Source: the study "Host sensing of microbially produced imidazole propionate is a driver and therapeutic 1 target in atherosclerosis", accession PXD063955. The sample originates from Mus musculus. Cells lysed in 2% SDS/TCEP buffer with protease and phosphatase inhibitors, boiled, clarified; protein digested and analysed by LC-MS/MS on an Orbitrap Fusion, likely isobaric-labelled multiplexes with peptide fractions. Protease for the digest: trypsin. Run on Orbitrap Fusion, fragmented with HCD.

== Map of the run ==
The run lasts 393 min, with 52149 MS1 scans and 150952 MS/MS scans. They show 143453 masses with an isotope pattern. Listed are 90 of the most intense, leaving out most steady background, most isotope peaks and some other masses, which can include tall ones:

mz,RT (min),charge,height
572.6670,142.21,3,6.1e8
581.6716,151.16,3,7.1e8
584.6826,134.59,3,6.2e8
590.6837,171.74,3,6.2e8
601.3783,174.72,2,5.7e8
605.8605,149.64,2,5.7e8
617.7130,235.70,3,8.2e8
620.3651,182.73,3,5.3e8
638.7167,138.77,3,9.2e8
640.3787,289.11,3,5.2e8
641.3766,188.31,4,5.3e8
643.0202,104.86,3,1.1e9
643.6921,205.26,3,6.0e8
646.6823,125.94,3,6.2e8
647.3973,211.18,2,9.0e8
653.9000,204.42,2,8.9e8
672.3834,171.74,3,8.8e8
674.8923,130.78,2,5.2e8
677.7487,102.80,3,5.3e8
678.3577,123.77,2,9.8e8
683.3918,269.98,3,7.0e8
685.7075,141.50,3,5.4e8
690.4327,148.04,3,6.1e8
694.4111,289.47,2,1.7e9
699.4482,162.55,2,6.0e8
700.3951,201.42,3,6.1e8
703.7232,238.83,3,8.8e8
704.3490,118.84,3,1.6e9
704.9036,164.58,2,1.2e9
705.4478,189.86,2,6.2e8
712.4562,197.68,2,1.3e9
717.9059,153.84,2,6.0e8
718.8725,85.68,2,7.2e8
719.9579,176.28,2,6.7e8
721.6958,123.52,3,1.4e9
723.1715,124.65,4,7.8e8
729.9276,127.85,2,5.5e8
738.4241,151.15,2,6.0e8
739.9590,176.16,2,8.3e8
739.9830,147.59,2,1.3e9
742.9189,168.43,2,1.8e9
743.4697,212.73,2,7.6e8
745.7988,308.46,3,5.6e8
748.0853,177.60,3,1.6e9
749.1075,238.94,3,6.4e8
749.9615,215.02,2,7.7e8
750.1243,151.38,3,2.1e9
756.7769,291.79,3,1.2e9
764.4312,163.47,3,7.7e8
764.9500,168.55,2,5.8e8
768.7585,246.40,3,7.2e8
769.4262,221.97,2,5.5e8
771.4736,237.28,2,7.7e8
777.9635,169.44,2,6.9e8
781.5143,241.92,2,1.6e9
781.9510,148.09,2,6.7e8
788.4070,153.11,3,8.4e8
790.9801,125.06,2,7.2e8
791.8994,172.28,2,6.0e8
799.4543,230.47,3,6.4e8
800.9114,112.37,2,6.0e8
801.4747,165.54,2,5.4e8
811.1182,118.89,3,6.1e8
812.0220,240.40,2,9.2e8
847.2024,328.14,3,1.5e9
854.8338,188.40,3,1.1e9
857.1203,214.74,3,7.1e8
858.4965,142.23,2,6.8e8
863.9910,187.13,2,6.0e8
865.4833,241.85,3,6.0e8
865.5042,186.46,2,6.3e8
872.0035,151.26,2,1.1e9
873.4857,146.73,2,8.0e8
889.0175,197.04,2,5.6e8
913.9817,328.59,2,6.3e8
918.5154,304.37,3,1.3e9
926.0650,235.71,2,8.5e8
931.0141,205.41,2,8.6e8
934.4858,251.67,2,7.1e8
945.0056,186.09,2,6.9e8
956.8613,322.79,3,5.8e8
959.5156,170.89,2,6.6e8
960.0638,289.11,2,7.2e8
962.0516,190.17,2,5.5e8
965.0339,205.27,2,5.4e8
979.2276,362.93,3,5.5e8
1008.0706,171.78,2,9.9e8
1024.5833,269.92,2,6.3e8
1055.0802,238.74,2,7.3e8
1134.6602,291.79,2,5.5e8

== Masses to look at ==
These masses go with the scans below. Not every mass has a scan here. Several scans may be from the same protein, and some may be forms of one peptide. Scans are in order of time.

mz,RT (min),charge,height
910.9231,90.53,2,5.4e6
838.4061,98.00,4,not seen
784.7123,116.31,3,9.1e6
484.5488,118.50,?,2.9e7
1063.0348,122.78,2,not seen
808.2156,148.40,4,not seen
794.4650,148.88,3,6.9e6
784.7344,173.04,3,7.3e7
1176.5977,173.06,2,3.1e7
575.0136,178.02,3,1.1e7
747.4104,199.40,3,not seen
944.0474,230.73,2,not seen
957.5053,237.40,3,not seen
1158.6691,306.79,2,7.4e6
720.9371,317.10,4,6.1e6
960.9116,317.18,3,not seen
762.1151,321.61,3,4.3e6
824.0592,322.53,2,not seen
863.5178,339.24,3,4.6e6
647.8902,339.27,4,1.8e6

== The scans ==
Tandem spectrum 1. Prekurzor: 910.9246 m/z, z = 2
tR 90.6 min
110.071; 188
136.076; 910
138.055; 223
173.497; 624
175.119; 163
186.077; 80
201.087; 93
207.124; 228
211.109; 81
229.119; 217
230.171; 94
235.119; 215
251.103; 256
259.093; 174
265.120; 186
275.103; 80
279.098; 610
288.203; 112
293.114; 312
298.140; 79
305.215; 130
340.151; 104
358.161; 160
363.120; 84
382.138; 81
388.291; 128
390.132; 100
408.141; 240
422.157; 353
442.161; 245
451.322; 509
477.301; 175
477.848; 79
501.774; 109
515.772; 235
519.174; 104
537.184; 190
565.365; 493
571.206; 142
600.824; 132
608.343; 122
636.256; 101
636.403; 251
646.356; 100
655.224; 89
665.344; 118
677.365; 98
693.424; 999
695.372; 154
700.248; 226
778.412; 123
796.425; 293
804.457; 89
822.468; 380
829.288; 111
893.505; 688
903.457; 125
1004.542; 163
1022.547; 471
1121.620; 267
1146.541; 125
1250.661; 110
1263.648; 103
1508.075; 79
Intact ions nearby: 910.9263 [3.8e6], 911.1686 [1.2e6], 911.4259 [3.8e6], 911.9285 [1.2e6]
What each peak is: 451.32 is y1 +K(tmtpro), 565.37 is y2 +N, 636.40 is y3 +A, 693.42 is y4 +G, 822.47 is y5 +E, 893.51 is y6 +A, 1022.55 is y7 +E, 1121.62 is y8 +V, 1250.66 is y9 +E, 279.10 is b2 +YD, 442.16 is b3 +Y, 571.21 is b4 +E, 700.25 is b5 +E, 804.46 is y5-H2O, 1004.54 is y7-H2O, 251.10 is a2, 201.09 is int. EA, 211.11 is int. EV-H2O, 229.12 is int. EV, 259.09 is int. EE, 265.12 is int. YE-CO, 275.10 is int. YE-H2O, 293.11 is int. YE, 340.15 is int. EEV-H2O, 358.16 is int. EEV, 390.13 is int. DYE-H2O, 408.14 is int. DYE, 422.16 is int. YEE, 537.18 is int. DYEE, 136.08 is Y immonium, 305.22 is whole tag
Possible peptides:
  YDYEEVEAEGANK(tmtpro), confident, 99%
Source protein: Phosphoglucomutase-1 (Pgm1, Q9D0F9)

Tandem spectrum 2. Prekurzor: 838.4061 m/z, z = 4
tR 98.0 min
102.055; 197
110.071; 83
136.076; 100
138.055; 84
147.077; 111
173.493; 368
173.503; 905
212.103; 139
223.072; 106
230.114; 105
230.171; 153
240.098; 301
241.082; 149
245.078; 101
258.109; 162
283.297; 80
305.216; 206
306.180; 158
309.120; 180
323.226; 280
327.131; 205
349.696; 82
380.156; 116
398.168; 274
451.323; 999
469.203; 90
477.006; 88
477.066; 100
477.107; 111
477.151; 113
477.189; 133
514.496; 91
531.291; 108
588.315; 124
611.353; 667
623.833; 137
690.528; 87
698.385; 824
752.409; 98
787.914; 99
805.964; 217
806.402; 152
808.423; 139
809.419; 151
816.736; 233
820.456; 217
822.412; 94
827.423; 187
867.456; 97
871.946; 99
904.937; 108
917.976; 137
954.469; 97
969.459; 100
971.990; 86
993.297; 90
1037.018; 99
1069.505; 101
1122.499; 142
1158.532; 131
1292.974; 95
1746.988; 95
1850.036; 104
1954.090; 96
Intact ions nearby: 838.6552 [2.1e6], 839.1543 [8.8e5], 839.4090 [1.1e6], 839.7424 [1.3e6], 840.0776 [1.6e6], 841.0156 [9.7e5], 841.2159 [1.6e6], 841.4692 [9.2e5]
What each peak is: 451.32 is y1 +K(tmtpro), 611.35 is y2 +C(cam), 306.18 is y2(2+), 698.39 is y3 +S, 349.70 is y3(2+), 827.42 is y4 +E, 1158.53 is y7 +SDE, 809.42 is y4-H2O, 822.41 is b13-H2O(2+), 871.95 is b14-H2O(2+), 971.99 is b16-NH3(2+), 1037.02 is b17-H2O(2+), 212.10 is int. SAA-H2O, 230.11 is int. SAA, 102.06 is E immonium, 110.07 is H immonium, 305.22 is whole tag
Possible peptides:
  (tmtpro)-EQSAAVANQHSSFVAQMTSDEESC(cam)K(tmtpro) selected as M+1, tentative, 55%
Source protein: Kinesin-like protein KIF11 (Kif11, Q6P9P6), if the peptide is right

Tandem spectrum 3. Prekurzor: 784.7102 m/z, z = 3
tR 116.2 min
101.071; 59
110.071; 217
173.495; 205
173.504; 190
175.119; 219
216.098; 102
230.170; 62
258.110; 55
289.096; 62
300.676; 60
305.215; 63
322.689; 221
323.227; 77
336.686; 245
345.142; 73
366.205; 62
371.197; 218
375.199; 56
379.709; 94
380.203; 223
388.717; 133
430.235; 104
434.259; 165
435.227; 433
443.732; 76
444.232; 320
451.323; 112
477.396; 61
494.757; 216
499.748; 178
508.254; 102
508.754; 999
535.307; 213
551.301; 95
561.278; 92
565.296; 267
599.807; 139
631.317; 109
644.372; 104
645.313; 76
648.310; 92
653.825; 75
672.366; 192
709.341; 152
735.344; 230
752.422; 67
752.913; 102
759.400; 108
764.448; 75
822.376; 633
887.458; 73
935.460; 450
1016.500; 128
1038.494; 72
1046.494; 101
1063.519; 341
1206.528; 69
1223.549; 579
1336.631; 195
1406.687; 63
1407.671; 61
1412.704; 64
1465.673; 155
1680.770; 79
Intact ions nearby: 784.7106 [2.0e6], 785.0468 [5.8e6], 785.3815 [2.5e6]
What each peak is: 175.12 is y1 +R, 375.20 is y3 +AE, 561.28 is y4 +W, 648.31 is y5 +S, 735.34 is y6 +S, 822.38 is y7 +S, 935.46 is y8 +L, 1063.52 is y9 +Q, 1223.55 is y10 +C(cam), 1336.63 is y11 +L, 1465.67 is y12 +E, 1680.77 is y14 +SQ, 434.26 is b1 +(tmtpro)-E, 535.31 is b2 +T, 672.37 is b3 +H, 336.69 is b3(2+), 759.40 is b4 +S, 380.20 is b4(2+), 887.46 is b5 +Q, 444.23 is b5(2+), 1016.50 is b6 +E, 508.75 is b6(2+), 565.30 is b7(2+) +L, 645.31 is b8(2+) +C(cam), 709.34 is b9(2+) +Q, 1046.49 is y9-NH3, 1206.53 is y10-NH3, 371.20 is b4-H2O(2+), 435.23 is b5-H2O(2+), 499.75 is b6-H2O(2+), 644.37 is a3, 216.10 is int. SQ, 258.11 is int. QE, 289.10 is int. C(cam)Q, 345.14 is int. SQE, 101.07 is Q immonium, 110.07 is H immonium, 305.22 is whole tag
Possible peptides:
  (tmtpro)-ETHSQELC(cam)QLSSSWAER, confident, 99%
Source protein: Kinesin-like protein KIF11 (Kif11, Q6P9P6)

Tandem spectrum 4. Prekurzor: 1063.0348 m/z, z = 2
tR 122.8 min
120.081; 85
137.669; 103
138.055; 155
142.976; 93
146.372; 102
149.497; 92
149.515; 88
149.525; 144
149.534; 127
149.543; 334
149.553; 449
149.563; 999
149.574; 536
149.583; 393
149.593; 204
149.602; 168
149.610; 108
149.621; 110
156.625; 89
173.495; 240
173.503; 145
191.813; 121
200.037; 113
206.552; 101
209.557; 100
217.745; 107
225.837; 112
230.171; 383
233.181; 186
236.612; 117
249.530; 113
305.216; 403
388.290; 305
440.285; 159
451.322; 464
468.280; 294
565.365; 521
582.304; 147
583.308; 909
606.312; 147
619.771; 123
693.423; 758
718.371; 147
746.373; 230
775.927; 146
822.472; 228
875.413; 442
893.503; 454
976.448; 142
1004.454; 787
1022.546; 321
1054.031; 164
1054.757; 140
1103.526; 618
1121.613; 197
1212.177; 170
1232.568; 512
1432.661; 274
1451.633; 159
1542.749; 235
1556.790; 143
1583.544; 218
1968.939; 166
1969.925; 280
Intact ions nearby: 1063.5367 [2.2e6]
Relative to scan 1, this peptide measures about 304.22 Da heavier. Shared peaks include scan 1's y1, y2, y4, y5, y6, y7 and y8. Shifted by that mass: scan 1's b2 to 583.31, b3 to 746.37, b4 to 875.41, b5 to 1004.45.
What each peak is: 451.32 is y1 +K(tmtpro), 565.37 is y2 +N, 693.42 is y4 +GA, 822.47 is y5 +E, 893.50 is y6 +A, 1022.55 is y7 +E, 1121.61 is y8 +V, 468.28 is b1 +(tmtpro)-Y, 583.31 is b2 +D, 746.37 is b3 +Y, 875.41 is b4 +E, 1004.45 is b5 +E, 1103.53 is b6 +V, 1232.57 is b7 +E, 1432.66 is b9 +AE, 440.29 is a1, 718.37 is a3, 1054.03 is precursor-H2O(2+), 305.22 is whole tag
Possible peptides:
  (tmtpro)-YDYEEVEAEGANK(tmtpro), confident, 99%
Source protein: Phosphoglucomutase-1 (Pgm1, Q9D0F9)

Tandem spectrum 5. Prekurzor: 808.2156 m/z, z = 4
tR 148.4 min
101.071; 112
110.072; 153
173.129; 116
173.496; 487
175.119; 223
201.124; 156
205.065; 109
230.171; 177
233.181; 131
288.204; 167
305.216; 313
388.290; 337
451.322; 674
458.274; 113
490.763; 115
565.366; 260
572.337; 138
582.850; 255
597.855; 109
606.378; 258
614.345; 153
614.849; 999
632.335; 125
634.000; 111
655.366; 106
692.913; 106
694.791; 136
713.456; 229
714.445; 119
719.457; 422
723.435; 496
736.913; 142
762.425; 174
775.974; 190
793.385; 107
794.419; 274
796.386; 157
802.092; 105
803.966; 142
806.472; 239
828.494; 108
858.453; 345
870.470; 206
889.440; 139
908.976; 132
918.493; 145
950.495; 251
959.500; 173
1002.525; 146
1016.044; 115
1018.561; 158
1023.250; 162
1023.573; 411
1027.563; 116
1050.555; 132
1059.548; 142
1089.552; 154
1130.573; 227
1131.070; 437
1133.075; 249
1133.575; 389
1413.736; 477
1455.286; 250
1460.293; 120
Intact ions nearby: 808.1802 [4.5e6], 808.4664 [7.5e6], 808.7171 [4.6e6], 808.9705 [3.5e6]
What each peak is: 175.12 is y1 +R, 288.20 is y2 +L, 632.34 is y5 +NTE, 889.44 is y7 +QE, 1002.53 is y8 +I, 1089.55 is y9 +S, 1413.74 is y12 +PLN, 572.34 is b4(2+), 692.91 is b6(2+) +IQ, 606.38 is b7(3+) +K(tmtpro), 714.45 is b10(3+) +PLN, 803.97 is precursor-NH3(4+), 101.07 is Q immonium, 305.22 is whole tag
Possible peptides:
  (tmtpro)-K(tmtpro)YENIQK(tmtpro)PLNSIQENTELR, confident, 99%
Source protein: Kinesin-like protein KIF11 (Kif11, Q6P9P6)

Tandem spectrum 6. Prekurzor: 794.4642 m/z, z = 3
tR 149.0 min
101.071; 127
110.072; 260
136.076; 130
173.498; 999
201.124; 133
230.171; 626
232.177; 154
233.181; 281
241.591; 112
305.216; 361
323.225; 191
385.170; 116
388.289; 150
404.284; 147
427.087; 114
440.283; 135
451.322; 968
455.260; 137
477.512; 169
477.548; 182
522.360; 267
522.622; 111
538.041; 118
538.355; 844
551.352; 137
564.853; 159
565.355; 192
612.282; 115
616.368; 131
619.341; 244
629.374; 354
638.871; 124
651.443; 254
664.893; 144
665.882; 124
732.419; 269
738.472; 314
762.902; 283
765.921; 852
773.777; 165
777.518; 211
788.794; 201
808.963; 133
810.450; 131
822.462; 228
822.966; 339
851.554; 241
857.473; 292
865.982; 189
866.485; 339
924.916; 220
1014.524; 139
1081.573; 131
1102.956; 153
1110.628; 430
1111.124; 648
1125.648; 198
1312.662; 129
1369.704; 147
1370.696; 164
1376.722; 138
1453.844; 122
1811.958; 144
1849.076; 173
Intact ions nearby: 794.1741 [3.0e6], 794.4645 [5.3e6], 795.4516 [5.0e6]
What each peak is: 451.32 is y1 +K(tmtpro), 538.36 is y2 +S, 651.44 is y3 +I, 738.47 is y4 +S, 851.55 is y5 +L, 564.85 is b4(2+), 629.37 is b5(2+) +E, 664.89 is b6(2+) +A, 765.92 is b8(2+) +SD, 822.46 is b9(2+) +L, 865.98 is b10(2+) +S, 857.47 is b10-NH3(2+), 440.28 is a1, 788.79 is precursor-NH3(3+), 136.08 is Y immonium, 305.22 is whole tag, 565.36 is b4(2+)+i, 822.97 is b9(2+)+i, 866.49 is b10(2+)+i
Possible peptides:
  (tmtpro)-YK(tmtpro)VEEASDLSISK(tmtpro), confident, 99%
Source protein: Kinesin-like protein KIF11 (Kif11, Q6P9P6)

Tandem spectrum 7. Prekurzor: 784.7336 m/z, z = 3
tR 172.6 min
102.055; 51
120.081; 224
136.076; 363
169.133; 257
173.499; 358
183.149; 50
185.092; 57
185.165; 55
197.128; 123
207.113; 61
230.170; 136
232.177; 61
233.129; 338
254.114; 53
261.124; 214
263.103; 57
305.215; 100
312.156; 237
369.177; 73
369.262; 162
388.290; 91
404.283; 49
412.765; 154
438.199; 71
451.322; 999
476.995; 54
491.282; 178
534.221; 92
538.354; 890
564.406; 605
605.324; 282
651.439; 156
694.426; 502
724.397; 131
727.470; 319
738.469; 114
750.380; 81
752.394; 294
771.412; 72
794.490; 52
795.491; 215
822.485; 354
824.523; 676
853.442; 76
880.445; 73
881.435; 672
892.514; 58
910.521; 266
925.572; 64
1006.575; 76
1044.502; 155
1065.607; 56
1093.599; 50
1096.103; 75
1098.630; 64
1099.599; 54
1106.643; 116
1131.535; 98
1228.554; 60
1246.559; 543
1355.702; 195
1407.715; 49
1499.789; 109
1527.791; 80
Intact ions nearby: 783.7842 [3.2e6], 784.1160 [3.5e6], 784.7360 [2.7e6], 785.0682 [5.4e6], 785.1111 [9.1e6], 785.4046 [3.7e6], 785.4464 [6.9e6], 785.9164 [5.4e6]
What each peak is: 451.32 is y1 +K(tmtpro), 538.35 is y2 +S, 651.44 is y3 +I, 738.47 is y4 +S, 795.49 is y5 +G, 910.52 is y6 +D, 1106.64 is y8 +PV, 491.28 is b2 +(tmtpro)-AD, 605.32 is b3 +N, 752.39 is b4 +F, 881.44 is b5 +E, 1044.50 is b6 +Y, 1131.54 is b7 +S, 1246.56 is b8 +D, 892.51 is y6-H2O, 1228.55 is b8-H2O, 724.40 is a4, 853.44 is a5, 169.13 is int. PV-CO, 197.13 is int. PV, 312.16 is int. DPV, 369.18 is int. PVDG, 102.06 is E immonium, 120.08 is F immonium, 136.08 is Y immonium, 305.22 is whole tag
Possible peptides:
  (tmtpro)-ADNFEYSDPVDGSISK(tmtpro), confident, 99%
Source protein: Phosphoglucomutase-1 (Pgm1, Q9D0F9)

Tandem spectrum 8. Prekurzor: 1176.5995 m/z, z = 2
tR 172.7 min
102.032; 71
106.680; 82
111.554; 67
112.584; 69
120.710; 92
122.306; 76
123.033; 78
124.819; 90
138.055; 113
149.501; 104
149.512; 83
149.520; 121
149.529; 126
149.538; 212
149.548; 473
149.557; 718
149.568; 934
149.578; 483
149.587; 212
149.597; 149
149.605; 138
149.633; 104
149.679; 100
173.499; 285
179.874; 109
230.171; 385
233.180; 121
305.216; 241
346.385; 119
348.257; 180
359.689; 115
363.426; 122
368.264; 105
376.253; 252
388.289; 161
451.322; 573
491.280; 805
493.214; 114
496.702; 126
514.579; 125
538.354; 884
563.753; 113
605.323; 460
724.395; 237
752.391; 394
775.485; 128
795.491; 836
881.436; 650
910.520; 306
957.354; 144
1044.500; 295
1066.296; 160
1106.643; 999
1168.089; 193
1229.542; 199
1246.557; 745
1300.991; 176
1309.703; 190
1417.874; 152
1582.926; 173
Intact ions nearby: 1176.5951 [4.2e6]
Same neutral mass as scan 7, at another charge and at about the same time. The peaks in common include scan 7's b5, b6, b8, y1, y2, y5, y6 and y8.
What each peak is: 451.32 is y1 +K(tmtpro), 538.35 is y2 +S, 795.49 is y5 +GSI, 910.52 is y6 +D, 1106.64 is y8 +PV, 376.25 is b1 +(tmtpro)-A, 491.28 is b2 +D, 605.32 is b3 +N, 752.39 is b4 +F, 881.44 is b5 +E, 1044.50 is b6 +Y, 1246.56 is b8 +SD, 1229.54 is b8-NH3, 348.26 is a1, 724.40 is a4, 1168.09 is precursor-NH3(2+), 305.22 is whole tag
Possible peptides:
  (tmtpro)-ADNFEYSDPVDGSISK(tmtpro), confident, 99%
Source protein: Phosphoglucomutase-1 (Pgm1, Q9D0F9)

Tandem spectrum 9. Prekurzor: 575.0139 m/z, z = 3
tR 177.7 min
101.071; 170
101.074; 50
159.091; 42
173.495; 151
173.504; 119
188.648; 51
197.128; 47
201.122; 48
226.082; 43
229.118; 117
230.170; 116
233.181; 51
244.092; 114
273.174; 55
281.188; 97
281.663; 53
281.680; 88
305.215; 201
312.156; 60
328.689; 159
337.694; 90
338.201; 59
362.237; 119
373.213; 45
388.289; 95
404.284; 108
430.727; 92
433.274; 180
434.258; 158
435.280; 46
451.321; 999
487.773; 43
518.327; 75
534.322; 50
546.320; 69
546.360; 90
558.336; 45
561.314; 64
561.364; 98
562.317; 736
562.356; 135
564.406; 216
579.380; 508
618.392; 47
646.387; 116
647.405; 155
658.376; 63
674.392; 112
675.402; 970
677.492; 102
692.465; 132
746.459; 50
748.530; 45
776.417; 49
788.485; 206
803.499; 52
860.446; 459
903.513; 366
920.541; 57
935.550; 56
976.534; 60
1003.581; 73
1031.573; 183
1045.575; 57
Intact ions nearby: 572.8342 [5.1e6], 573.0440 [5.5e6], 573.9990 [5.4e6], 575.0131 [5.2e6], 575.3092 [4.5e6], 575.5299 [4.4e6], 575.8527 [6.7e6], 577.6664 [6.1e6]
What each peak is: 451.32 is y1 +K(tmtpro), 579.38 is y2 +Q, 692.47 is y3 +L, 935.55 is y5 +DQ, 434.26 is b1 +(tmtpro)-E, 562.32 is b2 +Q, 675.40 is b3 +L, 788.49 is b4 +L, 903.51 is b5 +D, 1031.57 is b6 +Q, 562.36 is y2-NH3, 281.68 is y2-NH3(2+), 803.50 is y4-NH3, 658.38 is b3-NH3, 534.32 is a2, 647.41 is a3, 1003.58 is a6, 201.12 is int. LD-CO, 229.12 is int. LD, 244.09 is int. DQ, 101.07 is Q immonium, 305.22 is whole tag
Possible peptides:
  (tmtpro)-EQLLDQLQK(tmtpro), confident, 99%
Source protein: Kinesin-like protein KIF11 (Kif11, Q6P9P6)

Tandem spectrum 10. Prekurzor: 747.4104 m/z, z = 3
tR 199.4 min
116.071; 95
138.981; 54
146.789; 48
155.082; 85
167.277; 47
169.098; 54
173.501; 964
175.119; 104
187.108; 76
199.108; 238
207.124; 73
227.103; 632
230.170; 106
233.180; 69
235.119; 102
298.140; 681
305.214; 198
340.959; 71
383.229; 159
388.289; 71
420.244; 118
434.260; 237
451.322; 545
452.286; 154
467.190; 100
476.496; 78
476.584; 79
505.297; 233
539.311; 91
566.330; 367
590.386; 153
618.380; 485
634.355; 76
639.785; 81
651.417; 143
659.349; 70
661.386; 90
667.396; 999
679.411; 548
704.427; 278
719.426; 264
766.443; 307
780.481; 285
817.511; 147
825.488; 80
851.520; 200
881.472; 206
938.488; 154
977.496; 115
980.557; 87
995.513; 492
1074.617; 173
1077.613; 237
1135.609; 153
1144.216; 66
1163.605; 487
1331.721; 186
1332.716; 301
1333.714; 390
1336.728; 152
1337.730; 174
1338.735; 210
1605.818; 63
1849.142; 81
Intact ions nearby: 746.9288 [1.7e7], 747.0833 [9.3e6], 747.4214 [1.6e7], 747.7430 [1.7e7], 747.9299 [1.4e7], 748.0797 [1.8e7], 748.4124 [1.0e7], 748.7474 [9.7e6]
What each peak is: 451.32 is y1 +K(tmtpro), 667.40 is y3 +TD, 780.48 is y4 +I, 851.52 is y5 +A, 980.56 is y6 +E, 1077.61 is y7 +P, 539.31 is y7(2+), 452.29 is b1 +(tmtpro)-F, 566.33 is b2 +N, 679.41 is b3 +I, 766.44 is b4 +S, 881.47 is b5 +N(deam), 938.49 is b6 +G, 995.51 is b7 +G, 1163.61 is b9 +PA, 977.50 is b7-H2O, 651.42 is a3, 1135.61 is a9, 298.14 is int. APE, 305.21 is whole tag
Possible peptides:
  (tmtpro)-FNISN(deam)GGPAPEAITDK(tmtpro), confident, 99%
Source protein: Phosphoglucomutase-1 (Pgm1, Q9D0F9)

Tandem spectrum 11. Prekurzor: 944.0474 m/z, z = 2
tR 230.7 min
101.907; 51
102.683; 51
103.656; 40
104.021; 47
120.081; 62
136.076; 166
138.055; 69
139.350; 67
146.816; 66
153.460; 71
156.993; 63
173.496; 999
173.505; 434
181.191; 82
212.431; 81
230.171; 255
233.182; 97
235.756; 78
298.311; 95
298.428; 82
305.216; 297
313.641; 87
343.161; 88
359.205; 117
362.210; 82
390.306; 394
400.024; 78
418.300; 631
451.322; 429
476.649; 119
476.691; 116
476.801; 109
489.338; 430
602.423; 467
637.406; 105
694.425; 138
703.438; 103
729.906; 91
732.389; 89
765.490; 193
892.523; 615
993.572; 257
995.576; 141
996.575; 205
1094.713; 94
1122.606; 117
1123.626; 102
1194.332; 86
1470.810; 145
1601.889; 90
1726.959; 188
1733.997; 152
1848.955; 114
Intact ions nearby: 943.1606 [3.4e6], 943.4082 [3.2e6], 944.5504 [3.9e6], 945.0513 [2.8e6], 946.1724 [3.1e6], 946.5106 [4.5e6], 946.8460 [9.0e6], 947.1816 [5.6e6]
What each peak is: 451.32 is y1 +K(tmtpro), 637.41 is y2 +W, 694.43 is y3 +G, 892.52 is y5 +PT, 993.57 is y6 +T, 1122.61 is y7 +E, 418.30 is b1 +(tmtpro)-I, 489.34 is b2 +A, 602.42 is b3 +L, 765.49 is b4 +Y, 995.58 is b6 +ET, 390.31 is a1, 136.08 is Y immonium, 305.22 is whole tag
Possible peptides:
  (tmtpro)-IALYETPTGWK(tmtpro), confident, 99%
Source protein: Phosphoglucomutase-1 (Pgm1, Q9D0F9)

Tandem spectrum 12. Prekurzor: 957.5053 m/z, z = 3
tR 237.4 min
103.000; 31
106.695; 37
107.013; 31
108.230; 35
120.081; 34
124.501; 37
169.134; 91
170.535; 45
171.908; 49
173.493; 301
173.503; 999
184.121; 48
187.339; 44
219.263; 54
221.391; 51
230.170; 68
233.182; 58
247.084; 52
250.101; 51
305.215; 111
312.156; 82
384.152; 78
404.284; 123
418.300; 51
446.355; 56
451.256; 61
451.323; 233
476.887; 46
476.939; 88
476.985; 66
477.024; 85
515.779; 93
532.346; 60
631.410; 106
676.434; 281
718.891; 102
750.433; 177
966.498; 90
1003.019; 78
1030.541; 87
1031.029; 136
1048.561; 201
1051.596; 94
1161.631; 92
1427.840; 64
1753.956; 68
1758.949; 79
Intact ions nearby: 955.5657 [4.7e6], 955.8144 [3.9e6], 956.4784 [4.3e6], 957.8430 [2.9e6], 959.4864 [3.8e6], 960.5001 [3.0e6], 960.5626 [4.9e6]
What each peak is: 451.32 is y1 +K(tmtpro), 676.43 is y3 +PQ, 532.35 is b2 +(tmtpro)-NL, 631.41 is b3 +V, 1048.56 is b8, 1161.63 is b9 +I, 1030.54 is b8-H2O, 120.08 is F immonium, 305.22 is whole tag
Possible peptides:
  (tmtpro)-NLVGSGSEIQFLSEAQDDPQK(tmtpro), fairly confident, 90%
Source protein: UDP-glucuronic acid decarboxylase 1 (Uxs1, Q91XL3)

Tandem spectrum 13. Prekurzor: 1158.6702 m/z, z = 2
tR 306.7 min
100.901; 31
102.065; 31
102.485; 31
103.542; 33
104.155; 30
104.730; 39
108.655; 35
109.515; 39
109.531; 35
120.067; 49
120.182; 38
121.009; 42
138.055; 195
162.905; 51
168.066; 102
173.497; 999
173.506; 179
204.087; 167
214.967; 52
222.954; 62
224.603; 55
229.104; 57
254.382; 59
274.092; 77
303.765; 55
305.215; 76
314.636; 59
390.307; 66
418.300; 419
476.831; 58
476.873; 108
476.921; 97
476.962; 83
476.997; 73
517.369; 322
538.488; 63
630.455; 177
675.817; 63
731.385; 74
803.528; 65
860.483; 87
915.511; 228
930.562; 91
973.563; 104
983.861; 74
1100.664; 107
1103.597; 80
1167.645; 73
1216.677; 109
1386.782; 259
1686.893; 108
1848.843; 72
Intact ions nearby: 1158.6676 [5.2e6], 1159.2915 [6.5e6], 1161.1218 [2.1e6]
What each peak is: 915.51 is y8, 1103.60 is y10 +ST, 1216.68 is y11 +L, 1386.78 is y13 +GI, 1686.89 is y16 +GQN(deam), 418.30 is b1 +(tmtpro)-L, 517.37 is b2 +V, 630.46 is b3 +I, 930.56 is b6 +GQN(deam), 1100.66 is b8 +GI, 390.31 is a1, 305.22 is whole tag
Possible peptides:
  (tmtpro)-LVIGQN(deam)GILSTPAVSC(cam)IIR, fairly confident, 90%
Source protein: Phosphoglucomutase-1 (Pgm1, Q9D0F9)

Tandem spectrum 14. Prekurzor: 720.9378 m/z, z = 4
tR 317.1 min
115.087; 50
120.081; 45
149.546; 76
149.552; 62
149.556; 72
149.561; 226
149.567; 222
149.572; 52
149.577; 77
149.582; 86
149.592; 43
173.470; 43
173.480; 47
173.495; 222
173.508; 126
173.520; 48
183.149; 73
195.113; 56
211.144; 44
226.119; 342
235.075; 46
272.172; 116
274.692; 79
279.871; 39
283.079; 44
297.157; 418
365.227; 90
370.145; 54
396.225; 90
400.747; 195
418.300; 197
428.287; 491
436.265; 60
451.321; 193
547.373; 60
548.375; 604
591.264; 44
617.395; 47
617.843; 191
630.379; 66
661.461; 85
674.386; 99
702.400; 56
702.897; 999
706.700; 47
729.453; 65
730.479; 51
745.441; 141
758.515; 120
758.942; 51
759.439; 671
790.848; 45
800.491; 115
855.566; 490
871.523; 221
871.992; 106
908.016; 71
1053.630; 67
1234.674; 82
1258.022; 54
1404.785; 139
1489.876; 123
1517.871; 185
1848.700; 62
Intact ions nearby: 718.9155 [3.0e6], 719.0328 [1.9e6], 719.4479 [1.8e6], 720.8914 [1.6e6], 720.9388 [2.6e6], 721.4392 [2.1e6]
What each peak is: 451.32 is y1 +K(tmtpro), 548.38 is y2 +P, 274.69 is y2(2+), 661.46 is y3 +L, 758.52 is y4 +P, 855.57 is y5 +P, 428.29 is y5(2+), 800.49 is b4, 1234.67 is b8, 617.84 is b8(2+), 674.39 is b9(2+) +L, 1404.79 is b10 +G, 702.90 is b10(2+), 1517.87 is b11 +I, 759.44 is b11(2+), 871.99 is b13(2+) +PQ, 1489.88 is a11, 183.15 is int. PL-CO, 195.11 is int. PP, 211.14 is int. PL, 226.12 is int. PQ, 297.16 is int. PQA, 396.23 is int. GIPQ, 120.08 is F immonium
Possible peptides:
  (tmtpro)-RPLEATFDLGIPQAVLPPLPK(tmtpro), confident, 99%
Source protein: Muscleblind like splicing regulator 1 (Mbnl1, A0A0A6YVV8)

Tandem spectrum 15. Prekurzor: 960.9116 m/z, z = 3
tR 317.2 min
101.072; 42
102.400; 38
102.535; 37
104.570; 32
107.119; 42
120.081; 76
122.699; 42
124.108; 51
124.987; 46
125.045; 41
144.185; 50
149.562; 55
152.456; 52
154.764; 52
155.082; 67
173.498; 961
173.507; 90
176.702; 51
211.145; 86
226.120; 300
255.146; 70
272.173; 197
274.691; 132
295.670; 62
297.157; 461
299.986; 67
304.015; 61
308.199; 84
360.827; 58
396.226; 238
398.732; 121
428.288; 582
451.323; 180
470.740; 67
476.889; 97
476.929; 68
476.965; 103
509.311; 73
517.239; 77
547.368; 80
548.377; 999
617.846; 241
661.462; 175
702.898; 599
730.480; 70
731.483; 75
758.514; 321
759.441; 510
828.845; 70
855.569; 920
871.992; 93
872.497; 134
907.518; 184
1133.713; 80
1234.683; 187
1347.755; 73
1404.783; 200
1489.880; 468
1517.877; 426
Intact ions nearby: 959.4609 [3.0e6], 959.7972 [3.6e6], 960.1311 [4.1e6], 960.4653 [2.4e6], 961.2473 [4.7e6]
The same neutral mass as scan 14, at another charge and at about the same time. Shared peaks include that scan's b13(2+), y1, y2, y2(2+), y3, y4, y5 and y5(2+).
What each peak is: 451.32 is y1 +K(tmtpro), 548.38 is y2 +P, 274.69 is y2(2+), 661.46 is y3 +L, 758.51 is y4 +P, 855.57 is y5 +P, 428.29 is y5(2+), 1234.68 is b8, 617.85 is b8(2+), 1404.78 is b10 +LG, 702.90 is b10(2+), 1517.88 is b11 +I, 759.44 is b11(2+), 871.99 is b13(2+) +PQ, 907.52 is b14(2+) +A, 1489.88 is a11, 211.15 is int. PL, 226.12 is int. PQ, 297.16 is int. PQA, 308.20 is int. LPP, 396.23 is int. GIPQ, 509.31 is int. PQAVL, 101.07 is Q immonium, 120.08 is F immonium, 872.50 is b13(2+)+i
Possible peptides:
  (tmtpro)-RPLEATFDLGIPQAVLPPLPK(tmtpro), confident, 99%
Source protein: Muscleblind like splicing regulator 1 (Mbnl1, A0A0A6YVV8)

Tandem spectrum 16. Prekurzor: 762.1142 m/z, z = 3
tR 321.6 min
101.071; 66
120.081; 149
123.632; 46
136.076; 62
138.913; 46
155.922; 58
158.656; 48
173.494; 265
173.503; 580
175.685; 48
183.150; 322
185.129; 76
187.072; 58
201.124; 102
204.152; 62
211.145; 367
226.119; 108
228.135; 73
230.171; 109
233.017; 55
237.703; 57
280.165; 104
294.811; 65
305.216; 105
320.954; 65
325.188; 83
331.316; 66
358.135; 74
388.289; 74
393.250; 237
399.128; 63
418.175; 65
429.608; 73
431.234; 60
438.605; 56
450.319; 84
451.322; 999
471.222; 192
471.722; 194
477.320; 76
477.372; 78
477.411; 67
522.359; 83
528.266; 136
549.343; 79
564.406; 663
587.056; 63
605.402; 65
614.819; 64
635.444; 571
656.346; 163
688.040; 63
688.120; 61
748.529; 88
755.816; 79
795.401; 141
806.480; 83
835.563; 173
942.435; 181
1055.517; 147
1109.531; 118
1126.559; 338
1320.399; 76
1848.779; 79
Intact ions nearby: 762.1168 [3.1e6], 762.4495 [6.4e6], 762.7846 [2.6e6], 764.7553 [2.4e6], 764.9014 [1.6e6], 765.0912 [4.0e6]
What each peak is: 451.32 is y1 +K(tmtpro), 564.41 is y2 +L, 635.44 is y3 +A, 748.53 is y4 +I, 835.56 is y5 +S, 228.14 is b2 +IN, 471.22 is b4 +QD, 795.40 is b7 +PQV, 942.44 is b8 +M(ox), 1055.52 is b9 +L, 1126.56 is b10 +A, 522.36 is y7-H2O(2+), 1109.53 is b10-NH3, 183.15 is int. PL-CO, 185.13 is int. LA, 201.12 is int. IS, 211.15 is int. PL, 226.12 is int. PQ, 325.19 is int. PQV, 358.14 is int. NQD, 431.23 is int. VM(ox)LA, 656.35 is int. PQVM(ox)LA, 101.07 is Q immonium, 305.22 is whole tag
Possible peptides:
  INQDPQVM(ox)LAPLISIALK(tmtpro), confident, 99%
Source protein: Phosphoglucomutase-1 (Pgm1, Q9D0F9)

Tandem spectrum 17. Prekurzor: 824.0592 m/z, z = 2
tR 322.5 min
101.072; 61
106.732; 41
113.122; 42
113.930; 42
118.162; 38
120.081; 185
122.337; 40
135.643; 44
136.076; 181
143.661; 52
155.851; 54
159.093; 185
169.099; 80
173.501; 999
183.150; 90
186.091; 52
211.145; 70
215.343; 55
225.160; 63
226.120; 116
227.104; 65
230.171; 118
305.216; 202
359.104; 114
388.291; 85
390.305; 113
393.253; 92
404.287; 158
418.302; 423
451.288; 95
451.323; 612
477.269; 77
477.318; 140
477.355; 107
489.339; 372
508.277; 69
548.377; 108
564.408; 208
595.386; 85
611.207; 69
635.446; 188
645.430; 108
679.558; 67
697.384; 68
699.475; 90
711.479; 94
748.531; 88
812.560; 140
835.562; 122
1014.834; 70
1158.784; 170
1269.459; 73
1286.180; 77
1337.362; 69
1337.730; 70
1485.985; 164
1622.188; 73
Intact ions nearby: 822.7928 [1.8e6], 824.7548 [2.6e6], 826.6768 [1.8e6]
Compared with scan 16, the neutral mass is about 637.22 Da lighter. Recurring here: that scan's y1, y2, y3, y4 and y5. Moved by the same mass: that scan's b9 to 418.30 (b1 here), b10 to 489.34 (b2 here).
What each peak is: 451.32 is y1 +K(tmtpro), 564.41 is y2 +L, 635.45 is y3 +A, 748.53 is y4 +I, 835.56 is y5 +S, 1158.78 is y8 +PLI, 418.30 is b1 +(tmtpro)-L, 489.34 is b2 +A, 699.48 is b4 +PL, 812.56 is b5 +I, 390.31 is a1, 595.39 is int. PLISIA, 305.22 is whole tag
Possible peptides:
  (tmtpro)-LAPLISIALK(tmtpro), confident, 99%
Source protein: Phosphoglucomutase-1 (Pgm1, Q9D0F9)

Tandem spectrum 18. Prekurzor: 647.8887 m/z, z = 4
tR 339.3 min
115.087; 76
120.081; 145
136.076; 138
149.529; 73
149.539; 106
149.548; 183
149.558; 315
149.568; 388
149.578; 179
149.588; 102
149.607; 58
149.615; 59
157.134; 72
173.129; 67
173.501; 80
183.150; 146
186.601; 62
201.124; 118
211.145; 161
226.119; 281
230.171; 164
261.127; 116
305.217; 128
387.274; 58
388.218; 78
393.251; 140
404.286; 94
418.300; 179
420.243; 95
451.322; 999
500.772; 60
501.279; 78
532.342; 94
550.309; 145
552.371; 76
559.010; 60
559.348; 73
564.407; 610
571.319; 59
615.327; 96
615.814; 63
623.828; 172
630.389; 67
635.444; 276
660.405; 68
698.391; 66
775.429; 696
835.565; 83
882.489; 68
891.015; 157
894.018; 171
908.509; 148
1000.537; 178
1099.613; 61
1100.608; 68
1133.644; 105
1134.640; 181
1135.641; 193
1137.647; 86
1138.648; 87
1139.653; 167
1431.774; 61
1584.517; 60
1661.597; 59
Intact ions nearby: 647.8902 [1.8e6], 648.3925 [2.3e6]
Relative to scan 16, the neutral mass is about 304.20 Da heavier. Recurring here: that scan's y1, y2, y3 and y5. Moved by the same mass: that scan's b2 to 532.34, b4 to 775.43, b7 to 1099.61.
What each peak is: 451.32 is y1 +K(tmtpro), 564.41 is y2 +L, 635.44 is y3 +A, 835.57 is y5 +SI, 418.30 is b1 +(tmtpro)-I, 532.34 is b2 +N, 660.41 is b3 +Q, 775.43 is b4 +D, 1000.54 is b6 +PQ, 1099.61 is b7 +V, 305.22 is whole tag, 1100.61 is b7+i
Possible peptides:
  (tmtpro)-INQDPQVM(ox)LAPLISIALK(tmtpro), confident, 99%
Source protein: Phosphoglucomutase-1 (Pgm1, Q9D0F9)

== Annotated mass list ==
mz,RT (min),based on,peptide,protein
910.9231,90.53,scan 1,YDYEEVEAEGANK(tmtpro),Pgm1
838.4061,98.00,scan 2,(tmtpro)-EQSAAVANQHSSFVAQMTSDEESC(cam)K(tmtpro) selected as M+1 (uncertain),"Kif11, if the peptide is right"
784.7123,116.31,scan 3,(tmtpro)-ETHSQELC(cam)QLSSSWAER,Kif11
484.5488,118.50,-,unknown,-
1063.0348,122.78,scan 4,(tmtpro)-YDYEEVEAEGANK(tmtpro),Pgm1
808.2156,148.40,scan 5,(tmtpro)-K(tmtpro)YENIQK(tmtpro)PLNSIQENTELR,Kif11
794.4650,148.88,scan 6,(tmtpro)-YK(tmtpro)VEEASDLSISK(tmtpro),Kif11
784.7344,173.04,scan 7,(tmtpro)-ADNFEYSDPVDGSISK(tmtpro),Pgm1
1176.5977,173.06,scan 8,(tmtpro)-ADNFEYSDPVDGSISK(tmtpro),Pgm1
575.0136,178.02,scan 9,(tmtpro)-EQLLDQLQK(tmtpro),Kif11
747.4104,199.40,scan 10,(tmtpro)-FNISN(deam)GGPAPEAITDK(tmtpro),Pgm1
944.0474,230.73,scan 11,(tmtpro)-IALYETPTGWK(tmtpro),Pgm1
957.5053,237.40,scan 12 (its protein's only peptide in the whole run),(tmtpro)-NLVGSGSEIQFLSEAQDDPQK(tmtpro),Uxs1 (rests on one peptide)
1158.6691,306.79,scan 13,(tmtpro)-LVIGQN(deam)GILSTPAVSC(cam)IIR,Pgm1
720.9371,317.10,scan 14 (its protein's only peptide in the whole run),(tmtpro)-RPLEATFDLGIPQAVLPPLPK(tmtpro),Mbnl1 (rests on one peptide)
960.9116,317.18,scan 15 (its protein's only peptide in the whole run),(tmtpro)-RPLEATFDLGIPQAVLPPLPK(tmtpro),Mbnl1 (rests on one peptide)
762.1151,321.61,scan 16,INQDPQVM(ox)LAPLISIALK(tmtpro),Pgm1
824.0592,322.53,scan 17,(tmtpro)-LAPLISIALK(tmtpro),Pgm1
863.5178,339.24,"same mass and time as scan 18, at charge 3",(tmtpro)-INQDPQVM(ox)LAPLISIALK(tmtpro),Pgm1
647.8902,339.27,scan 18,(tmtpro)-INQDPQVM(ox)LAPLISIALK(tmtpro),Pgm1

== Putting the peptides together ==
- Scans 1, 4, 7, 8, 10, 11, 13, 16, 17 and 18: 7 peptides of Phosphoglucomutase-1 (Pgm1, Q9D0F9). These scans cover residues 86-104, 131-146, 350-360, 428-440, 471-486 and 528-545 of its 562 residues.
- Scans 3, 5, 6 and 9: 4 peptides of Kinesin-like protein KIF11 (Kif11, Q6P9P6). These scans cover residues 715-731, 738-756, 944-952 and 1029-1041 of its 1052 residues. Scan 2 may belong here too.